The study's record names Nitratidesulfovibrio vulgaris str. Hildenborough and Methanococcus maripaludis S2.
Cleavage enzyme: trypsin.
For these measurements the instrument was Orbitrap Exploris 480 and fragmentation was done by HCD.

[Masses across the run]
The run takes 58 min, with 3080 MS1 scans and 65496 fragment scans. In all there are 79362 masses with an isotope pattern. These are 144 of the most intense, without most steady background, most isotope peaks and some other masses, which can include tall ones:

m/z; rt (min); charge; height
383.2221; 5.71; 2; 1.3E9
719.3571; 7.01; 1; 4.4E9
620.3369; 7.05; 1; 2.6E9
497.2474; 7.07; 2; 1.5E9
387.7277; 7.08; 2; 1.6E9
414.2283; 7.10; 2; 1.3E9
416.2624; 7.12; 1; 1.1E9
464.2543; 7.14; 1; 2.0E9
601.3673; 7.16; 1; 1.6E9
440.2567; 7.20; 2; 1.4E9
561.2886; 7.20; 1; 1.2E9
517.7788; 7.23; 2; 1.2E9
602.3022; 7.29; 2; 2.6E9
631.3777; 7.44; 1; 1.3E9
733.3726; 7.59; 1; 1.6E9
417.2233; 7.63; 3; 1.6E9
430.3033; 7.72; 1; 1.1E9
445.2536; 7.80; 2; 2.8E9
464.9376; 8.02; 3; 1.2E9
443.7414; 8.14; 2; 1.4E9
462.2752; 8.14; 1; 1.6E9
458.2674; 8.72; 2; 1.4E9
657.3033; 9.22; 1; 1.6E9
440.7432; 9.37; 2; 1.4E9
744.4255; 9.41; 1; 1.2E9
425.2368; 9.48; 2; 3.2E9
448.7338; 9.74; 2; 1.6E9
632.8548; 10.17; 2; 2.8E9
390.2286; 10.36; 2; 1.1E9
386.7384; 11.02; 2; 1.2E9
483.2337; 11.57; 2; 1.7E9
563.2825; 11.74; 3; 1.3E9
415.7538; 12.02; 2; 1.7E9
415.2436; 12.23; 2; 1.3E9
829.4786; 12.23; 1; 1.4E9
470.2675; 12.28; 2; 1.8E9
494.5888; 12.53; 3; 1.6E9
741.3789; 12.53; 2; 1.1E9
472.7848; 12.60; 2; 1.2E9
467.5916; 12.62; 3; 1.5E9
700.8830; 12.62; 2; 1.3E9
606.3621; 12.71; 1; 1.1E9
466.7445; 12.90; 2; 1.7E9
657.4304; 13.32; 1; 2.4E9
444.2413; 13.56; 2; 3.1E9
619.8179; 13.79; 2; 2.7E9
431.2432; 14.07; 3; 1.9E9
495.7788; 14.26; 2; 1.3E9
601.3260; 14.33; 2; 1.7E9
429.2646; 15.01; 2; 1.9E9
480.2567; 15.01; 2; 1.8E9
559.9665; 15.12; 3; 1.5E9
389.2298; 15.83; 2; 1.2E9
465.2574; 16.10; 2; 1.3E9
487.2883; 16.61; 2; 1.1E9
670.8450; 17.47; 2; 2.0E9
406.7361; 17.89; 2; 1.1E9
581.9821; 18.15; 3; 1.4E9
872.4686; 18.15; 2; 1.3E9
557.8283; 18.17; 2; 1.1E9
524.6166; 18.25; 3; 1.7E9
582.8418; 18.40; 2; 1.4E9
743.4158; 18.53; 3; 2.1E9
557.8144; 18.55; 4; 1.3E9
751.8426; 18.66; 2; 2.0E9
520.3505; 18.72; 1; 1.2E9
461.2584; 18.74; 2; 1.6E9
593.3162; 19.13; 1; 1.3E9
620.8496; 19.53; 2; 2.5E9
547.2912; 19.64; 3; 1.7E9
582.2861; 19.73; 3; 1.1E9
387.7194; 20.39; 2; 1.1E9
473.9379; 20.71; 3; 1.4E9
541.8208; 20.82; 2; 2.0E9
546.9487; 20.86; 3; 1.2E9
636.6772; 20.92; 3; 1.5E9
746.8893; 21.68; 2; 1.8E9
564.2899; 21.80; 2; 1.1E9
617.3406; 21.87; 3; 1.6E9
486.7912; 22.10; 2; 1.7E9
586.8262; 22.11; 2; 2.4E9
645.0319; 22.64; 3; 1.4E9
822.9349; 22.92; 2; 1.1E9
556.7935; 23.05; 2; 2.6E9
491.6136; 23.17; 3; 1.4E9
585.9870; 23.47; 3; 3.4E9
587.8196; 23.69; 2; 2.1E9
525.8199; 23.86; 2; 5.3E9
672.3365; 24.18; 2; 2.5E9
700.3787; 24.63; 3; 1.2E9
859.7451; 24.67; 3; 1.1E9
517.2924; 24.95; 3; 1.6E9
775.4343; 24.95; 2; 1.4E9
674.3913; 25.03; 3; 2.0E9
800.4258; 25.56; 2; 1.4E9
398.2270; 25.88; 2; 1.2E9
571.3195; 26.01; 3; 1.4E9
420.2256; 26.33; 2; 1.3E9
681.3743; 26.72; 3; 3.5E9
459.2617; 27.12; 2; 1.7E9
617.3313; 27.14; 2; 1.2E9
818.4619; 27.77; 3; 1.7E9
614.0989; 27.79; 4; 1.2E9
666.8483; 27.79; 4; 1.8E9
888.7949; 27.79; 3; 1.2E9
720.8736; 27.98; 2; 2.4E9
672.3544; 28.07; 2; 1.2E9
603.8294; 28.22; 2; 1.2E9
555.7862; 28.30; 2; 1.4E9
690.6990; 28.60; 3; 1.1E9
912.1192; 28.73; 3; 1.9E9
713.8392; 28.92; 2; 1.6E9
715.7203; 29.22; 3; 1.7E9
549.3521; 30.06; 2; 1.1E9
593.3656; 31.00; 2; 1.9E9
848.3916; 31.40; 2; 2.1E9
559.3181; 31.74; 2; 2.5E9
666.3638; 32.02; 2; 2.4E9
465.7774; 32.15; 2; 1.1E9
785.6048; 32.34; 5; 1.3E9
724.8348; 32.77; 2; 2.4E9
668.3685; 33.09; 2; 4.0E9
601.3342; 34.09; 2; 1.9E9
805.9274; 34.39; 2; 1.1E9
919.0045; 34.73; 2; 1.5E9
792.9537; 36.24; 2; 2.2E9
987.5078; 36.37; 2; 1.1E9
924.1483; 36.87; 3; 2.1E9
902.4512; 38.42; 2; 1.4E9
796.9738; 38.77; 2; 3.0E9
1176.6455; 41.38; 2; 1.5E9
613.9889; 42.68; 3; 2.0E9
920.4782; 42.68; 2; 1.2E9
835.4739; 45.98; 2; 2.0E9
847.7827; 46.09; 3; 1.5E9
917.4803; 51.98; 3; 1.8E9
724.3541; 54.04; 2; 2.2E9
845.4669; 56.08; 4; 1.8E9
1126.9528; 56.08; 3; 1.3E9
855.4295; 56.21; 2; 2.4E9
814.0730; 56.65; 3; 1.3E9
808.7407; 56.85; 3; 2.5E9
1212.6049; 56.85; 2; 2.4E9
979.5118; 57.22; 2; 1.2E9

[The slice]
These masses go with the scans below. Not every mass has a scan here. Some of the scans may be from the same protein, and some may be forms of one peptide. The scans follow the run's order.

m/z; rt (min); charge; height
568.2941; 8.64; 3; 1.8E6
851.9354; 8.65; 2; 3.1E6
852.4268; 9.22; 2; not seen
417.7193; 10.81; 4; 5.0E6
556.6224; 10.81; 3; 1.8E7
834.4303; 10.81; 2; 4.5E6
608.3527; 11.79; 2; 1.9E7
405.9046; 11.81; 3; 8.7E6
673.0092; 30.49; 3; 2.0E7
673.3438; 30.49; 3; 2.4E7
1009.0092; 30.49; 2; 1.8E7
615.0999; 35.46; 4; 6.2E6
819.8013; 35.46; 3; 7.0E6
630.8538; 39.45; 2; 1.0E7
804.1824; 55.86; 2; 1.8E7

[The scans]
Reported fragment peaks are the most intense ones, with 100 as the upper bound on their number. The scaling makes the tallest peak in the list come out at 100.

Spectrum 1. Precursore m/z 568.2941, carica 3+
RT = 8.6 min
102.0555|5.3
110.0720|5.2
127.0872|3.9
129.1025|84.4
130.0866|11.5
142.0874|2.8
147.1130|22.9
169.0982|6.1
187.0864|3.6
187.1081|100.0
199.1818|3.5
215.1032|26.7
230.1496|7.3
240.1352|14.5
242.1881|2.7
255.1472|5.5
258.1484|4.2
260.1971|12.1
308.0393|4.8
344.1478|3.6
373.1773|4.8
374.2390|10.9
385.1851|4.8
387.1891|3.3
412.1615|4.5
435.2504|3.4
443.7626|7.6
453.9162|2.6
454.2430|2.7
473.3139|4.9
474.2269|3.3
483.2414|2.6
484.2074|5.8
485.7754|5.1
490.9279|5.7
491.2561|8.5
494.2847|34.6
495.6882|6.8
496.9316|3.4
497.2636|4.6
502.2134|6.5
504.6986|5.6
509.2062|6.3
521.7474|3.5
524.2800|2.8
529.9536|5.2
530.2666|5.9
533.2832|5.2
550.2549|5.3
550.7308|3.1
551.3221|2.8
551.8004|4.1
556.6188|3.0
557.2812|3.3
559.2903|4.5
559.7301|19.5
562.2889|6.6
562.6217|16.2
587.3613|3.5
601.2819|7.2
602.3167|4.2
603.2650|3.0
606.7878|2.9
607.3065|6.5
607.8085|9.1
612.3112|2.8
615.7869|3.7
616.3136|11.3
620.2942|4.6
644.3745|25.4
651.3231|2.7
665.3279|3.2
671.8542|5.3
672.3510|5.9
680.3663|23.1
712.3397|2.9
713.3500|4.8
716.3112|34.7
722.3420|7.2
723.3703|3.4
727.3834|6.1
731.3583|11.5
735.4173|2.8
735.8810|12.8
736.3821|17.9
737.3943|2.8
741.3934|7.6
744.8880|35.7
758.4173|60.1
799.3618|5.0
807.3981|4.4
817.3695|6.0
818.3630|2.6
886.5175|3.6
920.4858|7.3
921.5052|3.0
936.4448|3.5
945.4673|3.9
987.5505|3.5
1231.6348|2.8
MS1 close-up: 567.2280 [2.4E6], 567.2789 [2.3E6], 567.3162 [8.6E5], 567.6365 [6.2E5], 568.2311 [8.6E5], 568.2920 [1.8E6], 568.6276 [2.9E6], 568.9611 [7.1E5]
Assignment: DVEKEDTKNGNVNLK - 99%
What each peak is: 147.1130 y1, 260.1971 y2, 374.2390 y3, 473.3139 y4, 587.3613 y5, 644.3745 y6, 758.4173 y7, 886.5175 y8, 443.7626 y8++, 987.5505 y9, 494.2847 y9++, 551.8004 y10++, 1231.6348 y11, 616.3136 y11++, 680.3663 y12++, 453.9162 y12+++, 744.8880 y13++, 496.9316 y13+++, 529.9536 y14+++, 215.1032 b2, 344.1478 b3, 601.2819 b5, 716.3112 b6, 817.3695 b7, 945.4673 b8, 615.7869 b11++, 665.3279 b12++, 722.3420 b13++, 129.1025 y1-H2O, 130.0866 y1-NH3, 242.1881 y2-H2O, 741.3934 y7-NH3, 435.2504 y8-NH3++, 485.7754 y9-NH3++, 607.3065 y11-H2O++, 607.8085 y11-NH3++, 671.8542 y12-NH3++, 735.8810 y13-H2O++, 736.3821 y13-NH3++, 799.3618 b7-H2O, 521.7474 b9-NH3++, 550.2549 b10-NH3++, 606.7878 b11-H2O++, 187.1081 a2, 562.2889 p-H2O+++, 562.6217 p-NH3+++, 230.1496 int. TK, 385.1851 int. NGNV, 387.1891 int. EKE, 502.2134 int. EKED, 102.0555 imm E, 497.2636 y13+++ 13C, 672.3510 y12-NH3++ 13C

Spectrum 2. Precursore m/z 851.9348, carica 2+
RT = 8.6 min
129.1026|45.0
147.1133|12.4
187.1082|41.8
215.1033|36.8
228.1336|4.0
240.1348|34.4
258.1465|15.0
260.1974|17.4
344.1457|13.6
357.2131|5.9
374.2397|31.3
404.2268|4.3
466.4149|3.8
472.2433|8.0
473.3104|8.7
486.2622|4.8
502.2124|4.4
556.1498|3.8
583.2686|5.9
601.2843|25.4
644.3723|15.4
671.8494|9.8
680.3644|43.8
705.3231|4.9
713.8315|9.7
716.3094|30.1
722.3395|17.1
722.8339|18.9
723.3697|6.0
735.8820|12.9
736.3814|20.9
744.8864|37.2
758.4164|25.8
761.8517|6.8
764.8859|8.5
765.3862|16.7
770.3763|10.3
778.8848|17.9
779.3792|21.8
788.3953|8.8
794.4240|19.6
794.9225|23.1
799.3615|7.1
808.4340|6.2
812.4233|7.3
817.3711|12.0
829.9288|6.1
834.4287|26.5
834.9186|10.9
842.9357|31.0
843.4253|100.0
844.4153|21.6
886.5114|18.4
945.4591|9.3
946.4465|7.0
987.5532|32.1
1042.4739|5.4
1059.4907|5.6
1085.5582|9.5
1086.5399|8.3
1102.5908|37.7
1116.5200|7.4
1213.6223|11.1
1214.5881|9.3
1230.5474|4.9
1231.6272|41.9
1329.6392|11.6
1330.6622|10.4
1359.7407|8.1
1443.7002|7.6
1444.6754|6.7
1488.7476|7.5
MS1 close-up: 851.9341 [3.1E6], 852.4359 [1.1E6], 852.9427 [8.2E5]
Same neutral mass as scan 1, at another charge and at about the same time. Shared peaks include that scan's y4, y6, y7, y8, y9, y11, y12++ and y13++.
Assignment: DVEKEDTKNGNVNLK - 99%
What each peak is: 147.1133 y1, 260.1974 y2, 374.2397 y3, 473.3104 y4, 644.3723 y6, 758.4164 y7, 886.5114 y8, 987.5532 y9, 1102.5908 y10, 1231.6272 y11, 1359.7407 y12, 680.3644 y12++, 1488.7476 y13, 744.8864 y13++, 794.4240 y14++, 215.1033 b2, 344.1457 b3, 472.2433 b4, 601.2843 b5, 716.3094 b6, 817.3711 b7, 945.4591 b8, 1059.4907 b9, 1116.5200 b10, 1230.5474 b11, 1329.6392 b12, 722.3395 b13++, 778.8848 b14++, 129.1026 y1-H2O, 357.2131 y3-NH3, 1085.5582 y10-NH3, 1213.6223 y11-H2O, 1214.5881 y11-NH3, 671.8494 y12-NH3++, 735.8820 y13-H2O++, 736.3814 y13-NH3++, 583.2686 b5-H2O, 1042.4739 b9-NH3, 713.8315 b13-NH3++, 770.3763 b14-NH3++, 187.1082 a2, 842.9357 p-H2O++, 843.4253 p-NH3++, 228.1336 int. NL, 240.1348 int. EK-H2O, 258.1465 int. EK, 502.2124 int. EKED, 794.9225 y14++ 13C

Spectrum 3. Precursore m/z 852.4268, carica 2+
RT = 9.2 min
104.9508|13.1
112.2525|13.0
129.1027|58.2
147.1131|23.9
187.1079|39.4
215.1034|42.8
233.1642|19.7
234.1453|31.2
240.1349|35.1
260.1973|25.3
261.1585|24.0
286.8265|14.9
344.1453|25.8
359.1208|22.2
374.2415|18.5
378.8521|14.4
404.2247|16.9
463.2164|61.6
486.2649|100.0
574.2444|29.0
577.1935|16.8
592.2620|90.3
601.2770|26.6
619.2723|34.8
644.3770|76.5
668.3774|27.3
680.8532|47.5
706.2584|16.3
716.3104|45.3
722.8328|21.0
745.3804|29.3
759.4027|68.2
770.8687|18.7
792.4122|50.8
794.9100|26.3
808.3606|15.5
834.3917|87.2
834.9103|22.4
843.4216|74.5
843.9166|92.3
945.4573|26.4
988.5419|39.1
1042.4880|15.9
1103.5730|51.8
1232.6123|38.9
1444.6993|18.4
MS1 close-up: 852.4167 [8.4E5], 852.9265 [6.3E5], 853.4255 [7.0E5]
Relative to scan 1, the neutral mass is about 0.98 Da heavier. Recurring here: scan 1's b3, b5, b6, b8, y1, y2, y3 and y6. Shifted by that mass, divided by the ion's charge: scan 1's b13++ to 722.8328, y7 to 759.4027, y9 to 988.5419, y11 to 1232.6123, y12++ to 680.8532.
Assignment: DVEKEDTKN(deam)GNVNLK - 98%
What each peak is: 147.1131 y1, 260.1973 y2, 374.2415 y3, 644.3770 y6, 759.4027 y7, 988.5419 y9, 1103.5730 y10, 1232.6123 y11, 680.8532 y12++, 745.3804 y13++, 794.9100 y14++, 215.1034 b2, 344.1453 b3, 601.2770 b5, 716.3104 b6, 945.4573 b8, 722.8328 b13++, 129.1027 y1-H2O, 486.2649 y9-NH3++, 770.8687 b14-NH3++, 187.1079 a2, 843.4216 p-H2O++, 843.9166 p-NH3++

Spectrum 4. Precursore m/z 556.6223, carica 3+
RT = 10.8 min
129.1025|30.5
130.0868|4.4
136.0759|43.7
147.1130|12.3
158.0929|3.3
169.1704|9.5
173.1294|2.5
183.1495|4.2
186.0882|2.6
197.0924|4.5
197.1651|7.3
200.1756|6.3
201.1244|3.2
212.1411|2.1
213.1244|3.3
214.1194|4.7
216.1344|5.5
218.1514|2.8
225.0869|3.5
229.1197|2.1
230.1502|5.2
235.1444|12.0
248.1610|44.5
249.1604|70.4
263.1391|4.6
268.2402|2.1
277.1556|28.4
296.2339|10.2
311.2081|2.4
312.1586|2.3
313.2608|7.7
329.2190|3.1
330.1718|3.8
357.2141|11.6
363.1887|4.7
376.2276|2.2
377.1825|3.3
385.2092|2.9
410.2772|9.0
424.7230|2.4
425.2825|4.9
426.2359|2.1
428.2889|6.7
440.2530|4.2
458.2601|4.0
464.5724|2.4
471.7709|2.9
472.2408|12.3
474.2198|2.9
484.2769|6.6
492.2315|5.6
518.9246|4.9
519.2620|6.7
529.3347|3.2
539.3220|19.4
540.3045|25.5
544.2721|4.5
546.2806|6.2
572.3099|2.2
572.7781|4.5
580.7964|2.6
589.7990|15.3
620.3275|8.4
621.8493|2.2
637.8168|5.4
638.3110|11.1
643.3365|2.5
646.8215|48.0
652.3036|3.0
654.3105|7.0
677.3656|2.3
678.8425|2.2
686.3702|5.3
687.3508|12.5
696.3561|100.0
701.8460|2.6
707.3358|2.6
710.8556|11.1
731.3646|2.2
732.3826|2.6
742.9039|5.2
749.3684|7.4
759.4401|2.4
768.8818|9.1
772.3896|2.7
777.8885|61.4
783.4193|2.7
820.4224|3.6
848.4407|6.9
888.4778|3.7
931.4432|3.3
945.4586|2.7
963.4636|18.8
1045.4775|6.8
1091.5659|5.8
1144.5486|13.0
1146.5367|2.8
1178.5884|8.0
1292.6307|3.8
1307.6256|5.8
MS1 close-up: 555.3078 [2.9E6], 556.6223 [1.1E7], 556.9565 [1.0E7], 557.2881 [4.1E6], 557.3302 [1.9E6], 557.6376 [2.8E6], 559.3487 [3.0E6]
Assignment: IYVNSKDVEKEDTK - 99%
What each peak is: 147.1130 y1, 248.1610 y2, 363.1887 y3, 492.2315 y4, 620.3275 y5, 749.3684 y6, 848.4407 y7, 424.7230 y7++, 963.4636 y8, 1091.5659 y9, 546.2806 y9++, 1178.5884 y10, 589.7990 y10++, 1292.6307 y11, 646.8215 y11++, 696.3561 y12++, 464.5724 y12+++, 777.8885 y13++, 518.9246 y13+++, 277.1556 b2, 376.2276 b3, 820.4224 b7, 710.8556 b12++, 129.1025 y1-H2O, 130.0868 y1-NH3, 230.1502 y2-H2O, 474.2198 y4-H2O, 731.3646 y6-H2O, 945.4586 y8-H2O, 580.7964 y10-H2O++, 637.8168 y11-H2O++, 638.3110 y11-NH3++, 687.3508 y12-H2O++, 768.8818 y13-H2O++, 701.8460 b12-H2O++, 249.1604 a2, 201.1244 int. VE-CO, 214.1194 int. VN, 216.1344 int. SK, 229.1197 int. VE, 235.1444 int. YV-CO, 263.1391 int. YV, 357.2141 int. VEK, 377.1825 int. YVN, 472.2408 int. KDVE, 136.0759 imm Y, 519.2620 y13+++ 13C

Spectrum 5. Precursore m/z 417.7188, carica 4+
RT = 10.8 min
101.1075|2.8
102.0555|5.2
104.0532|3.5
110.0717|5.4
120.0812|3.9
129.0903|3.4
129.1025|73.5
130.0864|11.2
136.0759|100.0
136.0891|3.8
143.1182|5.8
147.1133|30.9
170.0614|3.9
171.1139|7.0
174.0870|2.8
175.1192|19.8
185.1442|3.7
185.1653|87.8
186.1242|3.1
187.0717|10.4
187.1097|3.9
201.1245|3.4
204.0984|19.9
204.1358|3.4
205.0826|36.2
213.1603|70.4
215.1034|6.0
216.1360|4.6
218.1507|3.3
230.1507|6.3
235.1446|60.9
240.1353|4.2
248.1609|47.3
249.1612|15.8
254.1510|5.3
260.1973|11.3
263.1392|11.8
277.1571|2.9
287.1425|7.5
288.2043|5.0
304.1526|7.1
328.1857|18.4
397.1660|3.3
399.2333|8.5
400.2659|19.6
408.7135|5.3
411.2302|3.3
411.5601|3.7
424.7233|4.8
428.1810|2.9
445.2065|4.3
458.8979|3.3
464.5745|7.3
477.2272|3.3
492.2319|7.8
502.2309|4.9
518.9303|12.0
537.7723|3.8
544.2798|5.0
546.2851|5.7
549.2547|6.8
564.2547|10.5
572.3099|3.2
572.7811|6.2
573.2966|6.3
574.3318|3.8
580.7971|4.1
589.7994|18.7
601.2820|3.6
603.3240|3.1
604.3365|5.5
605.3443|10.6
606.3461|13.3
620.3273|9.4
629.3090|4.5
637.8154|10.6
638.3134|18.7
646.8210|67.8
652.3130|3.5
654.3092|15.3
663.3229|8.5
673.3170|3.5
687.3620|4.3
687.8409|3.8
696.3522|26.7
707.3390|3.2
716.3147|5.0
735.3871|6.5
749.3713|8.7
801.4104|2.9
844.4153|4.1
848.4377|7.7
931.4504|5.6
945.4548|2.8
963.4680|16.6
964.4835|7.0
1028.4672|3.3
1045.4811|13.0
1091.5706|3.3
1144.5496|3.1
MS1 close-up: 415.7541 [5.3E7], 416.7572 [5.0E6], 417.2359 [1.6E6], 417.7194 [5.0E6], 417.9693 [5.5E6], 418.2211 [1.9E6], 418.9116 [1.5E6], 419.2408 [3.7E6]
The same neutral mass as scan 4, at another charge and at about the same time. The peaks in common include that scan's y8, y9, y9++, y10++, y11++, y12++, y12+++ and y13+++.
Assignment: IYVNSKDVEKEDTK - 99%
What each peak is: 147.1133 y1, 248.1609 y2, 492.2319 y4, 620.3273 y5, 749.3713 y6, 848.4377 y7, 424.7233 y7++, 963.4680 y8, 1091.5706 y9, 546.2851 y9++, 589.7994 y10++, 646.8210 y11++, 696.3522 y12++, 464.5745 y12+++, 518.9303 y13+++, 277.1571 b2, 129.1025 y1-H2O, 130.0864 y1-NH3, 230.1507 y2-H2O, 945.4548 y8-H2O, 537.7723 y9-NH3++, 580.7971 y10-H2O++, 637.8154 y11-H2O++, 638.3134 y11-NH3++, 687.8409 y12-NH3++, 249.1612 a2, 445.2065 int. NSKD, 101.1075 imm K, 102.0555 imm E, 136.0759 imm Y

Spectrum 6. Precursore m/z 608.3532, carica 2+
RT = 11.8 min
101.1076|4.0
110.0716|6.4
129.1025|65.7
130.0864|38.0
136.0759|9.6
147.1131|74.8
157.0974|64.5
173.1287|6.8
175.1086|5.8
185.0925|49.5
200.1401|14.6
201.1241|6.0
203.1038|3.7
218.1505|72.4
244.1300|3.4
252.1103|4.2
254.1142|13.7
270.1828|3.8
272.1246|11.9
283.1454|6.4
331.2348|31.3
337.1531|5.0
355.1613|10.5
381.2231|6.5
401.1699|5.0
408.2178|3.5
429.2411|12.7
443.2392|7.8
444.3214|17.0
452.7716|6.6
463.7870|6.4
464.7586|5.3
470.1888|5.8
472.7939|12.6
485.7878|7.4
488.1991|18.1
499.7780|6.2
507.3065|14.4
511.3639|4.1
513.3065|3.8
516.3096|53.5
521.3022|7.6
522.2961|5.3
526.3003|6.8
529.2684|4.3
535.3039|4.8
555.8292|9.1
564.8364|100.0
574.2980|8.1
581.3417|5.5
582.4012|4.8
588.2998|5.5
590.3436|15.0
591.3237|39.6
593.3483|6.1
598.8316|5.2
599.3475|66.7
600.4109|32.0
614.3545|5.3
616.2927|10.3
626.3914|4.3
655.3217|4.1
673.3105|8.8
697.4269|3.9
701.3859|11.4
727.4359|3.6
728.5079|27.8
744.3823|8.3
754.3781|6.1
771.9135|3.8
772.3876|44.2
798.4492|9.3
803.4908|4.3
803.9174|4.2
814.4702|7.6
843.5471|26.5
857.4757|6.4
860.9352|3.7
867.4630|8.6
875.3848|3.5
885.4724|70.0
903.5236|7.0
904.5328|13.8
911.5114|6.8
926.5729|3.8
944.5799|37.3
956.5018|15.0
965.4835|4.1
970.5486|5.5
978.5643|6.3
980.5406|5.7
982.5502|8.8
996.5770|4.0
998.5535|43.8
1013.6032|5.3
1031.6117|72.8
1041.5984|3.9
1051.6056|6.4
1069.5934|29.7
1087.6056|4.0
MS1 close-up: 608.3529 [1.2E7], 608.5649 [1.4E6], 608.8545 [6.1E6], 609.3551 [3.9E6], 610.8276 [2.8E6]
Assignment: SPSTDKGVILAK - 99%
What each peak is: 147.1131 y1, 218.1505 y2, 331.2348 y3, 444.3214 y4, 600.4109 y6, 728.5079 y7, 944.5799 y9, 472.7939 y9++, 1031.6117 y10, 516.3096 y10++, 564.8364 y11++, 185.0925 b2, 272.1246 b3, 488.1991 b5, 616.2927 b6, 673.3105 b7, 772.3876 b8, 885.4724 b9, 443.2392 b9++, 998.5535 b10, 499.7780 b10++, 1069.5934 b11, 535.3039 b11++, 129.1025 y1-H2O, 130.0864 y1-NH3, 200.1401 y2-H2O, 201.1241 y2-NH3, 926.5729 y9-H2O, 463.7870 y9-H2O++, 1013.6032 y10-H2O, 507.3065 y10-H2O++, 555.8292 y11-H2O++, 254.1142 b3-H2O, 355.1613 b4-H2O, 470.1888 b5-H2O, 754.3781 b8-H2O, 867.4630 b9-H2O, 980.5406 b10-H2O, 157.0974 a2, 244.1300 a3, 588.2998 a6, 857.4757 a9, 1041.5984 a11, 599.3475 p-H2O++, 270.1828 int. GVI, 401.1699 int. PSTD, 101.1076 imm K

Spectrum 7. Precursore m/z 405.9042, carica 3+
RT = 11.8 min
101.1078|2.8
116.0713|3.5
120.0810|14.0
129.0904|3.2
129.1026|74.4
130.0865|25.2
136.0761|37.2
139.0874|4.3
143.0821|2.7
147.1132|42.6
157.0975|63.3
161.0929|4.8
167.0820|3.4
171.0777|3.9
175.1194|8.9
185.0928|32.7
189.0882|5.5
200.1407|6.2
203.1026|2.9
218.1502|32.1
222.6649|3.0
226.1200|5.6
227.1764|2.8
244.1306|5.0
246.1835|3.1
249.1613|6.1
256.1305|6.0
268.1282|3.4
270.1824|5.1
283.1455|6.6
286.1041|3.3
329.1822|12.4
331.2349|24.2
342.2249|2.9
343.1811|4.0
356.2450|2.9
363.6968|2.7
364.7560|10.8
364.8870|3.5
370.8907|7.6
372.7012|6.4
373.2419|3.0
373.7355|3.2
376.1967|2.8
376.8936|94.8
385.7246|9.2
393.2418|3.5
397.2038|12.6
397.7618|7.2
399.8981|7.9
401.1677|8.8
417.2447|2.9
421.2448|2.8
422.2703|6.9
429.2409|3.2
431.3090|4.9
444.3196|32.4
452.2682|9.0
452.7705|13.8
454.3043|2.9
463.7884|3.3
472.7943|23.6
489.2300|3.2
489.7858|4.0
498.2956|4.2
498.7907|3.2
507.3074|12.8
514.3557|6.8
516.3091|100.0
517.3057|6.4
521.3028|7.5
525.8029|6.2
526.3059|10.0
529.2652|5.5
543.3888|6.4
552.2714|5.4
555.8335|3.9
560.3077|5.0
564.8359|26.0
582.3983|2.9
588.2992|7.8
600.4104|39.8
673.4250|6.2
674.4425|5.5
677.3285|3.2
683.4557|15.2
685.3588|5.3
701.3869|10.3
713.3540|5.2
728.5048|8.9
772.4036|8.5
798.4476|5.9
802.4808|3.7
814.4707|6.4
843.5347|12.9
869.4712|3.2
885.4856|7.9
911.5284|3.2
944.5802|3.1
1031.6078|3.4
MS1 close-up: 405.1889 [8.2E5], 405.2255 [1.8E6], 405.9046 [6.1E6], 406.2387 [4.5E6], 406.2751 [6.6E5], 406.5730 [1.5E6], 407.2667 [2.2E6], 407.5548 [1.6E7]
The same neutral mass as scan 6, at another charge and at about the same time. Recurring here: scan 6's y4, y6, y7, y9, y9++, y10, y10++ and y11++.
Assignment: SPSTDKGVILAK - 99%
What each peak is: 147.1132 y1, 218.1502 y2, 331.2349 y3, 444.3196 y4, 222.6649 y4++, 543.3888 y5, 600.4104 y6, 728.5048 y7, 364.7560 y7++, 843.5347 y8, 422.2703 y8++, 944.5802 y9, 472.7943 y9++, 1031.6078 y10, 516.3091 y10++, 564.8359 y11++, 376.8936 y11+++, 185.0928 b2, 129.1026 y1-H2O, 130.0865 y1-NH3, 200.1407 y2-H2O, 356.2450 y7-NH3++, 463.7884 y9-H2O++, 507.3074 y10-H2O++, 555.8335 y11-H2O++, 167.0820 b2-H2O, 157.0975 a2, 244.1306 a3, 399.8981 p-H2O+++, 161.0929 int. ST-CO, 171.0777 int. ST-H2O, 189.0882 int. ST, 227.1764 int. IL, 270.1824 int. GVI, 401.1677 int. PSTD, 529.2652 int. PSTDK, 101.1078 imm K

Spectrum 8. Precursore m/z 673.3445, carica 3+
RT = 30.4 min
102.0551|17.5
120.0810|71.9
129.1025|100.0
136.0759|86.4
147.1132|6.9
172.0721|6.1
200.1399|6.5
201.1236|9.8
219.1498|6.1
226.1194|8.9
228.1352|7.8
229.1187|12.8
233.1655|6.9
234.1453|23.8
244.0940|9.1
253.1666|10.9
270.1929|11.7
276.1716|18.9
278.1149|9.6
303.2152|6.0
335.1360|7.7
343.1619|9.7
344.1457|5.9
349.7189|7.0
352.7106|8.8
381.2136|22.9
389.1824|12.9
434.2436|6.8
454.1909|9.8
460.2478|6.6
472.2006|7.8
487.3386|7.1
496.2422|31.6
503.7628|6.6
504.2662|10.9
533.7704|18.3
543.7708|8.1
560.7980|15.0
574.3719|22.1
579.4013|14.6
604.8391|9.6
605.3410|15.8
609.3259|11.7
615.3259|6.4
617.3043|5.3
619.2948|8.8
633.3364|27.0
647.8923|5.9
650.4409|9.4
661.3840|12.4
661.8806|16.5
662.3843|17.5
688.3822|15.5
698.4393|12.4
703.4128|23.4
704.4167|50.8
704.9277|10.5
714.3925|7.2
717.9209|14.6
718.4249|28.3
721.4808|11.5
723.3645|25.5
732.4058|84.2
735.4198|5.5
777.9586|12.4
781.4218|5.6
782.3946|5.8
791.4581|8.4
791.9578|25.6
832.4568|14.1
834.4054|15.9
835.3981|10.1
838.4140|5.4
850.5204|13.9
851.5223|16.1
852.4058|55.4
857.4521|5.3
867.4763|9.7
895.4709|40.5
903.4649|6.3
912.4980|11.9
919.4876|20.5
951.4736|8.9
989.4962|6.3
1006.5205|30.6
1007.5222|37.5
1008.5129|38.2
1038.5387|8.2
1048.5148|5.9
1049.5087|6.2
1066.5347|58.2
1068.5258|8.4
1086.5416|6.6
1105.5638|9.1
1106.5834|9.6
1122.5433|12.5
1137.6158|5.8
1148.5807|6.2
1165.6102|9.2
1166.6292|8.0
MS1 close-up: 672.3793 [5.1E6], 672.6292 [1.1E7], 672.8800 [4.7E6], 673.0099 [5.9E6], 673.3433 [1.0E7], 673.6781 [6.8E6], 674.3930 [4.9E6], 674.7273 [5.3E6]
Assignment: IDRFTVYNGVENIDFKS at M+1 - 99%
What each peak is: 234.1453 y2, 381.2136 y3, 496.2422 y4, 609.3259 y5, 723.3645 y6, 852.4058 y7, 951.4736 y8, 1122.5433 y10, 229.1187 b2, 633.3364 b5, 732.4058 b6, 895.4709 b7, 1066.5347 b9, 533.7704 b9++, 1165.6102 b10, 834.4054 y7-H2O, 615.3259 b5-H2O, 714.3925 b6-H2O, 1048.5148 b9-H2O, 1049.5087 b9-NH3, 1148.5807 b10-NH3, 201.1236 a2, 605.3410 a5, 867.4763 a7, 1038.5387 a9, 172.0721 int. NG, 200.1399 int. NI-CO, 228.1352 int. NI, 244.0940 int. EN, 276.1716 int. FK, 278.1149 int. YN, 335.1360 int. YNG, 343.1619 int. VEN, 102.0551 imm E, 120.0810 imm F, 136.0759 imm Y

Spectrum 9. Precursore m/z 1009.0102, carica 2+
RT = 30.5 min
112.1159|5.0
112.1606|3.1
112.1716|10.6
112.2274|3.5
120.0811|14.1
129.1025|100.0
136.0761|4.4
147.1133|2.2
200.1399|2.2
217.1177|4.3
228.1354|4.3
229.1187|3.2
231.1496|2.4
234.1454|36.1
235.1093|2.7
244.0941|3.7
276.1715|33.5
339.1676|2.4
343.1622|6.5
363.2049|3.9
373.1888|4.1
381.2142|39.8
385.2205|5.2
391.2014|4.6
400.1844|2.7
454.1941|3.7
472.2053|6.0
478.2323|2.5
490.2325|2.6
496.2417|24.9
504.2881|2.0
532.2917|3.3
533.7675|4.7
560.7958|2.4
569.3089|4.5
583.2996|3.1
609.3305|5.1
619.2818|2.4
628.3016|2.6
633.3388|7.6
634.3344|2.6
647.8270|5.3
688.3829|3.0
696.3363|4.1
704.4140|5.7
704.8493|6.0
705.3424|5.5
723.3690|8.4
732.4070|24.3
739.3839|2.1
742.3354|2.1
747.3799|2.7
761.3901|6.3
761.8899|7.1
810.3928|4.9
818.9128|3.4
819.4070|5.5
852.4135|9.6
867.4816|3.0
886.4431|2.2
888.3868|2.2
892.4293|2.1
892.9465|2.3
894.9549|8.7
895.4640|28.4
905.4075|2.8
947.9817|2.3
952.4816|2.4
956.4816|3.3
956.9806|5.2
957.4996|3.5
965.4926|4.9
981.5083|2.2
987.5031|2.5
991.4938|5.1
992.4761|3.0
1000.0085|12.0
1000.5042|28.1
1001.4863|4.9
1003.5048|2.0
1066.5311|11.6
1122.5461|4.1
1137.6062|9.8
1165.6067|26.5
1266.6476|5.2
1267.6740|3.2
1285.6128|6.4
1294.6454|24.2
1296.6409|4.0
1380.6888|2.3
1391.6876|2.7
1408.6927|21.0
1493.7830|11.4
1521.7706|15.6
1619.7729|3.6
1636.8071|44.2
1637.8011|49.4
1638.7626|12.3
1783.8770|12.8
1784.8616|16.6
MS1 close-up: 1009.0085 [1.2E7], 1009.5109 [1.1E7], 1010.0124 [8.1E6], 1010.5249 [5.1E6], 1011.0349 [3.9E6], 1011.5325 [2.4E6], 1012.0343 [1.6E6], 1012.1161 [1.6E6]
Assignment: IDRFTVYNGVENIDFKS - 99%
What each peak is: 234.1454 y2, 381.2142 y3, 496.2417 y4, 609.3305 y5, 723.3690 y6, 852.4135 y7, 1122.5461 y10, 1285.6128 y11, 894.9549 y15++, 229.1187 b2, 385.2205 b3, 532.2917 b4, 633.3388 b5, 732.4070 b6, 895.4640 b7, 1066.5311 b9, 533.7675 b9++, 1165.6067 b10, 583.2996 b10++, 1294.6454 b11, 647.8270 b11++, 1408.6927 b12, 704.8493 b12++, 1521.7706 b13, 761.3901 b13++, 1636.8071 b14, 818.9128 b14++, 1783.8770 b15, 892.4293 b15++, 956.4816 b16++, 217.1177 y2-NH3, 363.2049 y3-H2O, 478.2323 y4-H2O, 886.4431 y15-NH3++, 991.4938 b8-H2O, 992.4761 b8-NH3, 696.3363 b12-NH3++, 1619.7729 b14-NH3, 810.3928 b14-NH3++, 947.9817 b16-NH3++, 704.4140 a6, 1137.6062 a10, 1266.6476 a11, 1380.6888 a12, 1493.7830 a13, 1000.0085 p-H2O++, 1000.5042 p-NH3++, 200.1399 int. NI-CO, 228.1354 int. NI, 244.0941 int. EN, 276.1715 int. FK, 343.1622 int. VEN, 391.2014 int. DFK, 400.1844 int. NGVE, 472.2053 int. ENID, 490.2325 int. NIDF, 120.0811 imm F, 136.0761 imm Y, 761.8899 b13++ 13C, 819.4070 b14++ 13C, 956.9806 b16++ 13C, 1637.8011 b14 13C

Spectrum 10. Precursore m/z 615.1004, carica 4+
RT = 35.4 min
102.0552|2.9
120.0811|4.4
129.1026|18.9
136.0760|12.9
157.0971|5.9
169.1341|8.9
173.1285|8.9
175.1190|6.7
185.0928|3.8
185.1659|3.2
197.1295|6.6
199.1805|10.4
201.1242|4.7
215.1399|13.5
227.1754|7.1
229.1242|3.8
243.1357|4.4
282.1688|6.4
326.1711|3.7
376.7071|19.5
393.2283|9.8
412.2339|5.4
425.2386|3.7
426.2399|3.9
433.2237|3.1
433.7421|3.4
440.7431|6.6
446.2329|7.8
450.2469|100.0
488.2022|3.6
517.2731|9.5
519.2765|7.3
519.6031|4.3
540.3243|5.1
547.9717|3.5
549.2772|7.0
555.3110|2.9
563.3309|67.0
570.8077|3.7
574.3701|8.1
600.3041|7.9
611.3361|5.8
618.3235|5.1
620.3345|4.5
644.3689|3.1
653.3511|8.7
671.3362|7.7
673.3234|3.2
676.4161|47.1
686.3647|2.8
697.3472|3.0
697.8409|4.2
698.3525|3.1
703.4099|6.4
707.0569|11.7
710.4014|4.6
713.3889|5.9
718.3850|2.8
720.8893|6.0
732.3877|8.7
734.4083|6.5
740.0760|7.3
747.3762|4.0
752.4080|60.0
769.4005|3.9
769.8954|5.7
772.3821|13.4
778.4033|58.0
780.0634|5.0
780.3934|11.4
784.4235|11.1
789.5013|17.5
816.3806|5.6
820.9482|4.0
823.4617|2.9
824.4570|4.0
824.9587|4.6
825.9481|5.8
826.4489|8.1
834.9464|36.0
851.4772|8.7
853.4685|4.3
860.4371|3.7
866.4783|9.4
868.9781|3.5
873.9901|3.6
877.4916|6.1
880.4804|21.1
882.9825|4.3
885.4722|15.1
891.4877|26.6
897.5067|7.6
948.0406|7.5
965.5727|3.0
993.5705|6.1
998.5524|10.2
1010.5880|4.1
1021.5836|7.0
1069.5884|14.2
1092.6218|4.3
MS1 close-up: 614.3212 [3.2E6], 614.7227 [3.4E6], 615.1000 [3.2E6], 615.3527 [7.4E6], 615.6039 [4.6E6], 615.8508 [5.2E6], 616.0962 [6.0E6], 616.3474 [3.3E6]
Compared with scan 6, this peptide measures about 1241.68 Da heavier. The peaks in common include scan 6's b2, b5, b7, b8, b9, b10 and b11.
Assignment: SPSTDKGVILAKENDILLIGFAR - 99%
What each peak is: 175.1190 y1, 393.2283 y3, 450.2469 y4, 563.3309 y5, 282.1688 y5++, 676.4161 y6, 789.5013 y7, 185.0928 b2, 488.2022 b5, 673.3234 b7, 772.3821 b8, 885.4722 b9, 998.5524 b10, 1069.5884 b11, 720.8893 b14++, 778.4033 b15++, 519.2765 b15+++, 834.9464 b16++, 891.4877 b17++, 948.0406 b18++, 433.2237 y4-NH3, 769.4005 b15-H2O++, 769.8954 b15-NH3++, 825.9481 b16-H2O++, 882.9825 b17-NH3++, 157.0971 a2, 199.1805 int. IL-CO, 227.1754 int. IL, 102.0552 imm E, 120.0811 imm F, 826.4489 b16-H2O++ 13C

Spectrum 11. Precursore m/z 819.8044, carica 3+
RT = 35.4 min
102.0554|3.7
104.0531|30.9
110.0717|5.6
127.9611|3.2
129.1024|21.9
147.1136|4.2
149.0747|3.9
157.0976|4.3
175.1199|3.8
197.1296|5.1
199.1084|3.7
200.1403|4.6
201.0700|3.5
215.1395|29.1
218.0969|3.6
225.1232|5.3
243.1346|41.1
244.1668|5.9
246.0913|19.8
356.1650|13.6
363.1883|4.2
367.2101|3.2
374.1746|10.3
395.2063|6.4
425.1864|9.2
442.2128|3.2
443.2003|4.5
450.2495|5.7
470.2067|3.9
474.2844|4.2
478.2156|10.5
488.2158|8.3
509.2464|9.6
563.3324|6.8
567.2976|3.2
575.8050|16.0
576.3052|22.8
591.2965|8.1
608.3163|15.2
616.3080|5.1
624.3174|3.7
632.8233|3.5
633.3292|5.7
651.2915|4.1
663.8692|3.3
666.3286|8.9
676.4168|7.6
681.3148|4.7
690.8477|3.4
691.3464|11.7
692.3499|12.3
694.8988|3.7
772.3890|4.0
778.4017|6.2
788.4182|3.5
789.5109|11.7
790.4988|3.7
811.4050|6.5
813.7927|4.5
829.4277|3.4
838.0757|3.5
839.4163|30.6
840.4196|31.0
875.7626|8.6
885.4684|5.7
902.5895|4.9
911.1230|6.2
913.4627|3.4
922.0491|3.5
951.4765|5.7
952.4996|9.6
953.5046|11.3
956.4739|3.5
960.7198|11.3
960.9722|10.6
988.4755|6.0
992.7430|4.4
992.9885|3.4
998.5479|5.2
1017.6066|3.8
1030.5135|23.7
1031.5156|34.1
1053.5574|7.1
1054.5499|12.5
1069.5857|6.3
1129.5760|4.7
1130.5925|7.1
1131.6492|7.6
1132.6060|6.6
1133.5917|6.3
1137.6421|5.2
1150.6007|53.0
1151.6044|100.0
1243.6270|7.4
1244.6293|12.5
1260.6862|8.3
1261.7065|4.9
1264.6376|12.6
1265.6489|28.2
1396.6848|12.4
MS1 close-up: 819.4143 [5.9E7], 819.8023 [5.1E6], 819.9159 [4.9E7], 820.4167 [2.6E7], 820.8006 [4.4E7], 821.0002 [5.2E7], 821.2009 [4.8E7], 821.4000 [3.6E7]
Same neutral mass as scan 10, at another charge and at about the same time. The peaks in common include that scan's b10, b11, b15++, y1, y4, y5, y6 and y7.
Assignment: SPSTDKGVILAKENDILLIGFAR - 90%
What each peak is: 175.1199 y1, 450.2495 y4, 563.3324 y5, 676.4168 y6, 789.5109 y7, 902.5895 y8, 1017.6066 y9, 1131.6492 y10, 1260.6862 y11, 694.8988 y12++, 772.3890 b8, 885.4684 b9, 998.5479 b10, 1069.5857 b11, 663.8692 b13++, 778.4017 b15++, 157.0976 a2, 813.7927 p-H2O+++, 102.0554 imm E

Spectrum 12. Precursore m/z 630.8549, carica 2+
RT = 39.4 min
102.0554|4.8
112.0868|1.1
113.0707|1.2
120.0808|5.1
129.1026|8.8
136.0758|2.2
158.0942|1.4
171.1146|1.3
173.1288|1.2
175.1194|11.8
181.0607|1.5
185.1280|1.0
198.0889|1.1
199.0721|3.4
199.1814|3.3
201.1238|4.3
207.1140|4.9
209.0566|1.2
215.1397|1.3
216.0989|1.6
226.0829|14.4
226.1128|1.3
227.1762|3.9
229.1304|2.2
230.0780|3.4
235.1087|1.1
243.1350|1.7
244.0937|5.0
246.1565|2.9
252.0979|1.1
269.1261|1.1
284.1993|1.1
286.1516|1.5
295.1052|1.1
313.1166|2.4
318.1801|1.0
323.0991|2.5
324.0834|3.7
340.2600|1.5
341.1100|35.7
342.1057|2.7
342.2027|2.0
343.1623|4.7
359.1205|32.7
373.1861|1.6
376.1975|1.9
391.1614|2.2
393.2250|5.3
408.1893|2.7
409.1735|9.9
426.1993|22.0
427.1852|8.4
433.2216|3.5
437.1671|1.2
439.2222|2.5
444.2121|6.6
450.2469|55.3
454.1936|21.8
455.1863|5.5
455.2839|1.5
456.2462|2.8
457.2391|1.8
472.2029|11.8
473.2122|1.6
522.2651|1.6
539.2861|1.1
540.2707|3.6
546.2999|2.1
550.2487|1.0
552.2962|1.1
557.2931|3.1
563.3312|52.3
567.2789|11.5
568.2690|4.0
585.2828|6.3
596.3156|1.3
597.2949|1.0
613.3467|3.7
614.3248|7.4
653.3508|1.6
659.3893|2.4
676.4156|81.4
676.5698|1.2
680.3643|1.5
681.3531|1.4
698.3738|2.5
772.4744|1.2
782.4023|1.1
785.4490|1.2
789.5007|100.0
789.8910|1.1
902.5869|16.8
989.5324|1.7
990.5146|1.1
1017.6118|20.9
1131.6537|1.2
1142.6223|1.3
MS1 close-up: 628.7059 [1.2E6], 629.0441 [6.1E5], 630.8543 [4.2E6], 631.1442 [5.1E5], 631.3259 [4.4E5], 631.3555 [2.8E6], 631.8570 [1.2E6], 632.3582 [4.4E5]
Compared with scan 10, the neutral mass is about 1196.68 Da lighter. The peaks in common include that scan's y1, y3, y4, y5, y6 and y7.
Assignment: ENDILLIGFAR - 99%
What each peak is: 175.1194 y1, 246.1565 y2, 393.2250 y3, 450.2469 y4, 563.3312 y5, 676.4156 y6, 789.5007 y7, 902.5869 y8, 1017.6118 y9, 1131.6537 y10, 244.0937 b2, 359.1205 b3, 472.2029 b4, 698.3738 b6, 158.0942 y1-NH3, 229.1304 y2-NH3, 376.1975 y3-NH3, 433.2216 y4-NH3, 546.2999 y5-NH3, 659.3893 y6-NH3, 772.4744 y7-NH3, 226.0829 b2-H2O, 341.1100 b3-H2O, 454.1936 b4-H2O, 567.2789 b5-H2O, 680.3643 b6-H2O, 681.3531 b6-NH3, 102.0554 a1, 216.0989 a2, 444.2121 a4, 171.1146 int. IG, 199.1814 int. IL-CO, 227.1762 int. IL, 230.0780 int. ND, 284.1993 int. LIG, 318.1801 int. IGF, 340.2600 int. ILL, 342.2027 int. DIL, 343.1623 int. NDI, 455.2839 int. DILL, 456.2462 int. NDIL, 112.0868 imm R-NH3, 120.0808 imm F

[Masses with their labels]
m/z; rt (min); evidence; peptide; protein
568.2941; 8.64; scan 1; DVEKEDTKNGNVNLK; TonB-dependent receptor protein:Formate dehydrogenase, subunit FdhD (Q6LXW3)
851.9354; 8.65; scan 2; DVEKEDTKNGNVNLK; TonB-dependent receptor protein:Formate dehydrogenase, subunit FdhD (Q6LXW3)
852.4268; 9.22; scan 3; DVEKEDTKN(deam)GNVNLK; TonB-dependent receptor protein:Formate dehydrogenase, subunit FdhD (Q6LXW3)
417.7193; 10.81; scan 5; IYVNSKDVEKEDTK; TonB-dependent receptor protein:Formate dehydrogenase, subunit FdhD (Q6LXW3)
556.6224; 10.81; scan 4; IYVNSKDVEKEDTK; TonB-dependent receptor protein:Formate dehydrogenase, subunit FdhD (Q6LXW3)
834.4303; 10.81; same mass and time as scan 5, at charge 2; IYVNSKDVEKEDTK; TonB-dependent receptor protein:Formate dehydrogenase, subunit FdhD (Q6LXW3)
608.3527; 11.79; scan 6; SPSTDKGVILAK; TonB-dependent receptor protein:Formate dehydrogenase, subunit FdhD (Q6LXW3)
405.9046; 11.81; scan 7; SPSTDKGVILAK; TonB-dependent receptor protein:Formate dehydrogenase, subunit FdhD (Q6LXW3)
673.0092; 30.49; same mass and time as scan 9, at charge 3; IDRFTVYNGVENIDFKS; TonB-dependent receptor protein:Formate dehydrogenase, subunit FdhD (Q6LXW3)
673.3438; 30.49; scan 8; IDRFTVYNGVENIDFKS at M+1; TonB-dependent receptor protein:Formate dehydrogenase, subunit FdhD (Q6LXW3)
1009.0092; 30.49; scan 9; IDRFTVYNGVENIDFKS; TonB-dependent receptor protein:Formate dehydrogenase, subunit FdhD (Q6LXW3)
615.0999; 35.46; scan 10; SPSTDKGVILAKENDILLIGFAR; TonB-dependent receptor protein:Formate dehydrogenase, subunit FdhD (Q6LXW3)
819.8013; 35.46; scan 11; SPSTDKGVILAKENDILLIGFAR; TonB-dependent receptor protein:Formate dehydrogenase, subunit FdhD (Q6LXW3)
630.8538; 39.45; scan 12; ENDILLIGFAR; TonB-dependent receptor protein:Formate dehydrogenase, subunit FdhD (Q6LXW3)
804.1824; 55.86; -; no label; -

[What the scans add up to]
- Scans 1, 2, 3, 4, 5, 6, 7, 8, 9, 10, 11 and 12: 6 peptides of TonB-dependent receptor protein:Formate dehydrogenase, subunit FdhD (MMP1233, Q6LXW3). These scans cover residues 88-108 and 202-241 of its 241 residues.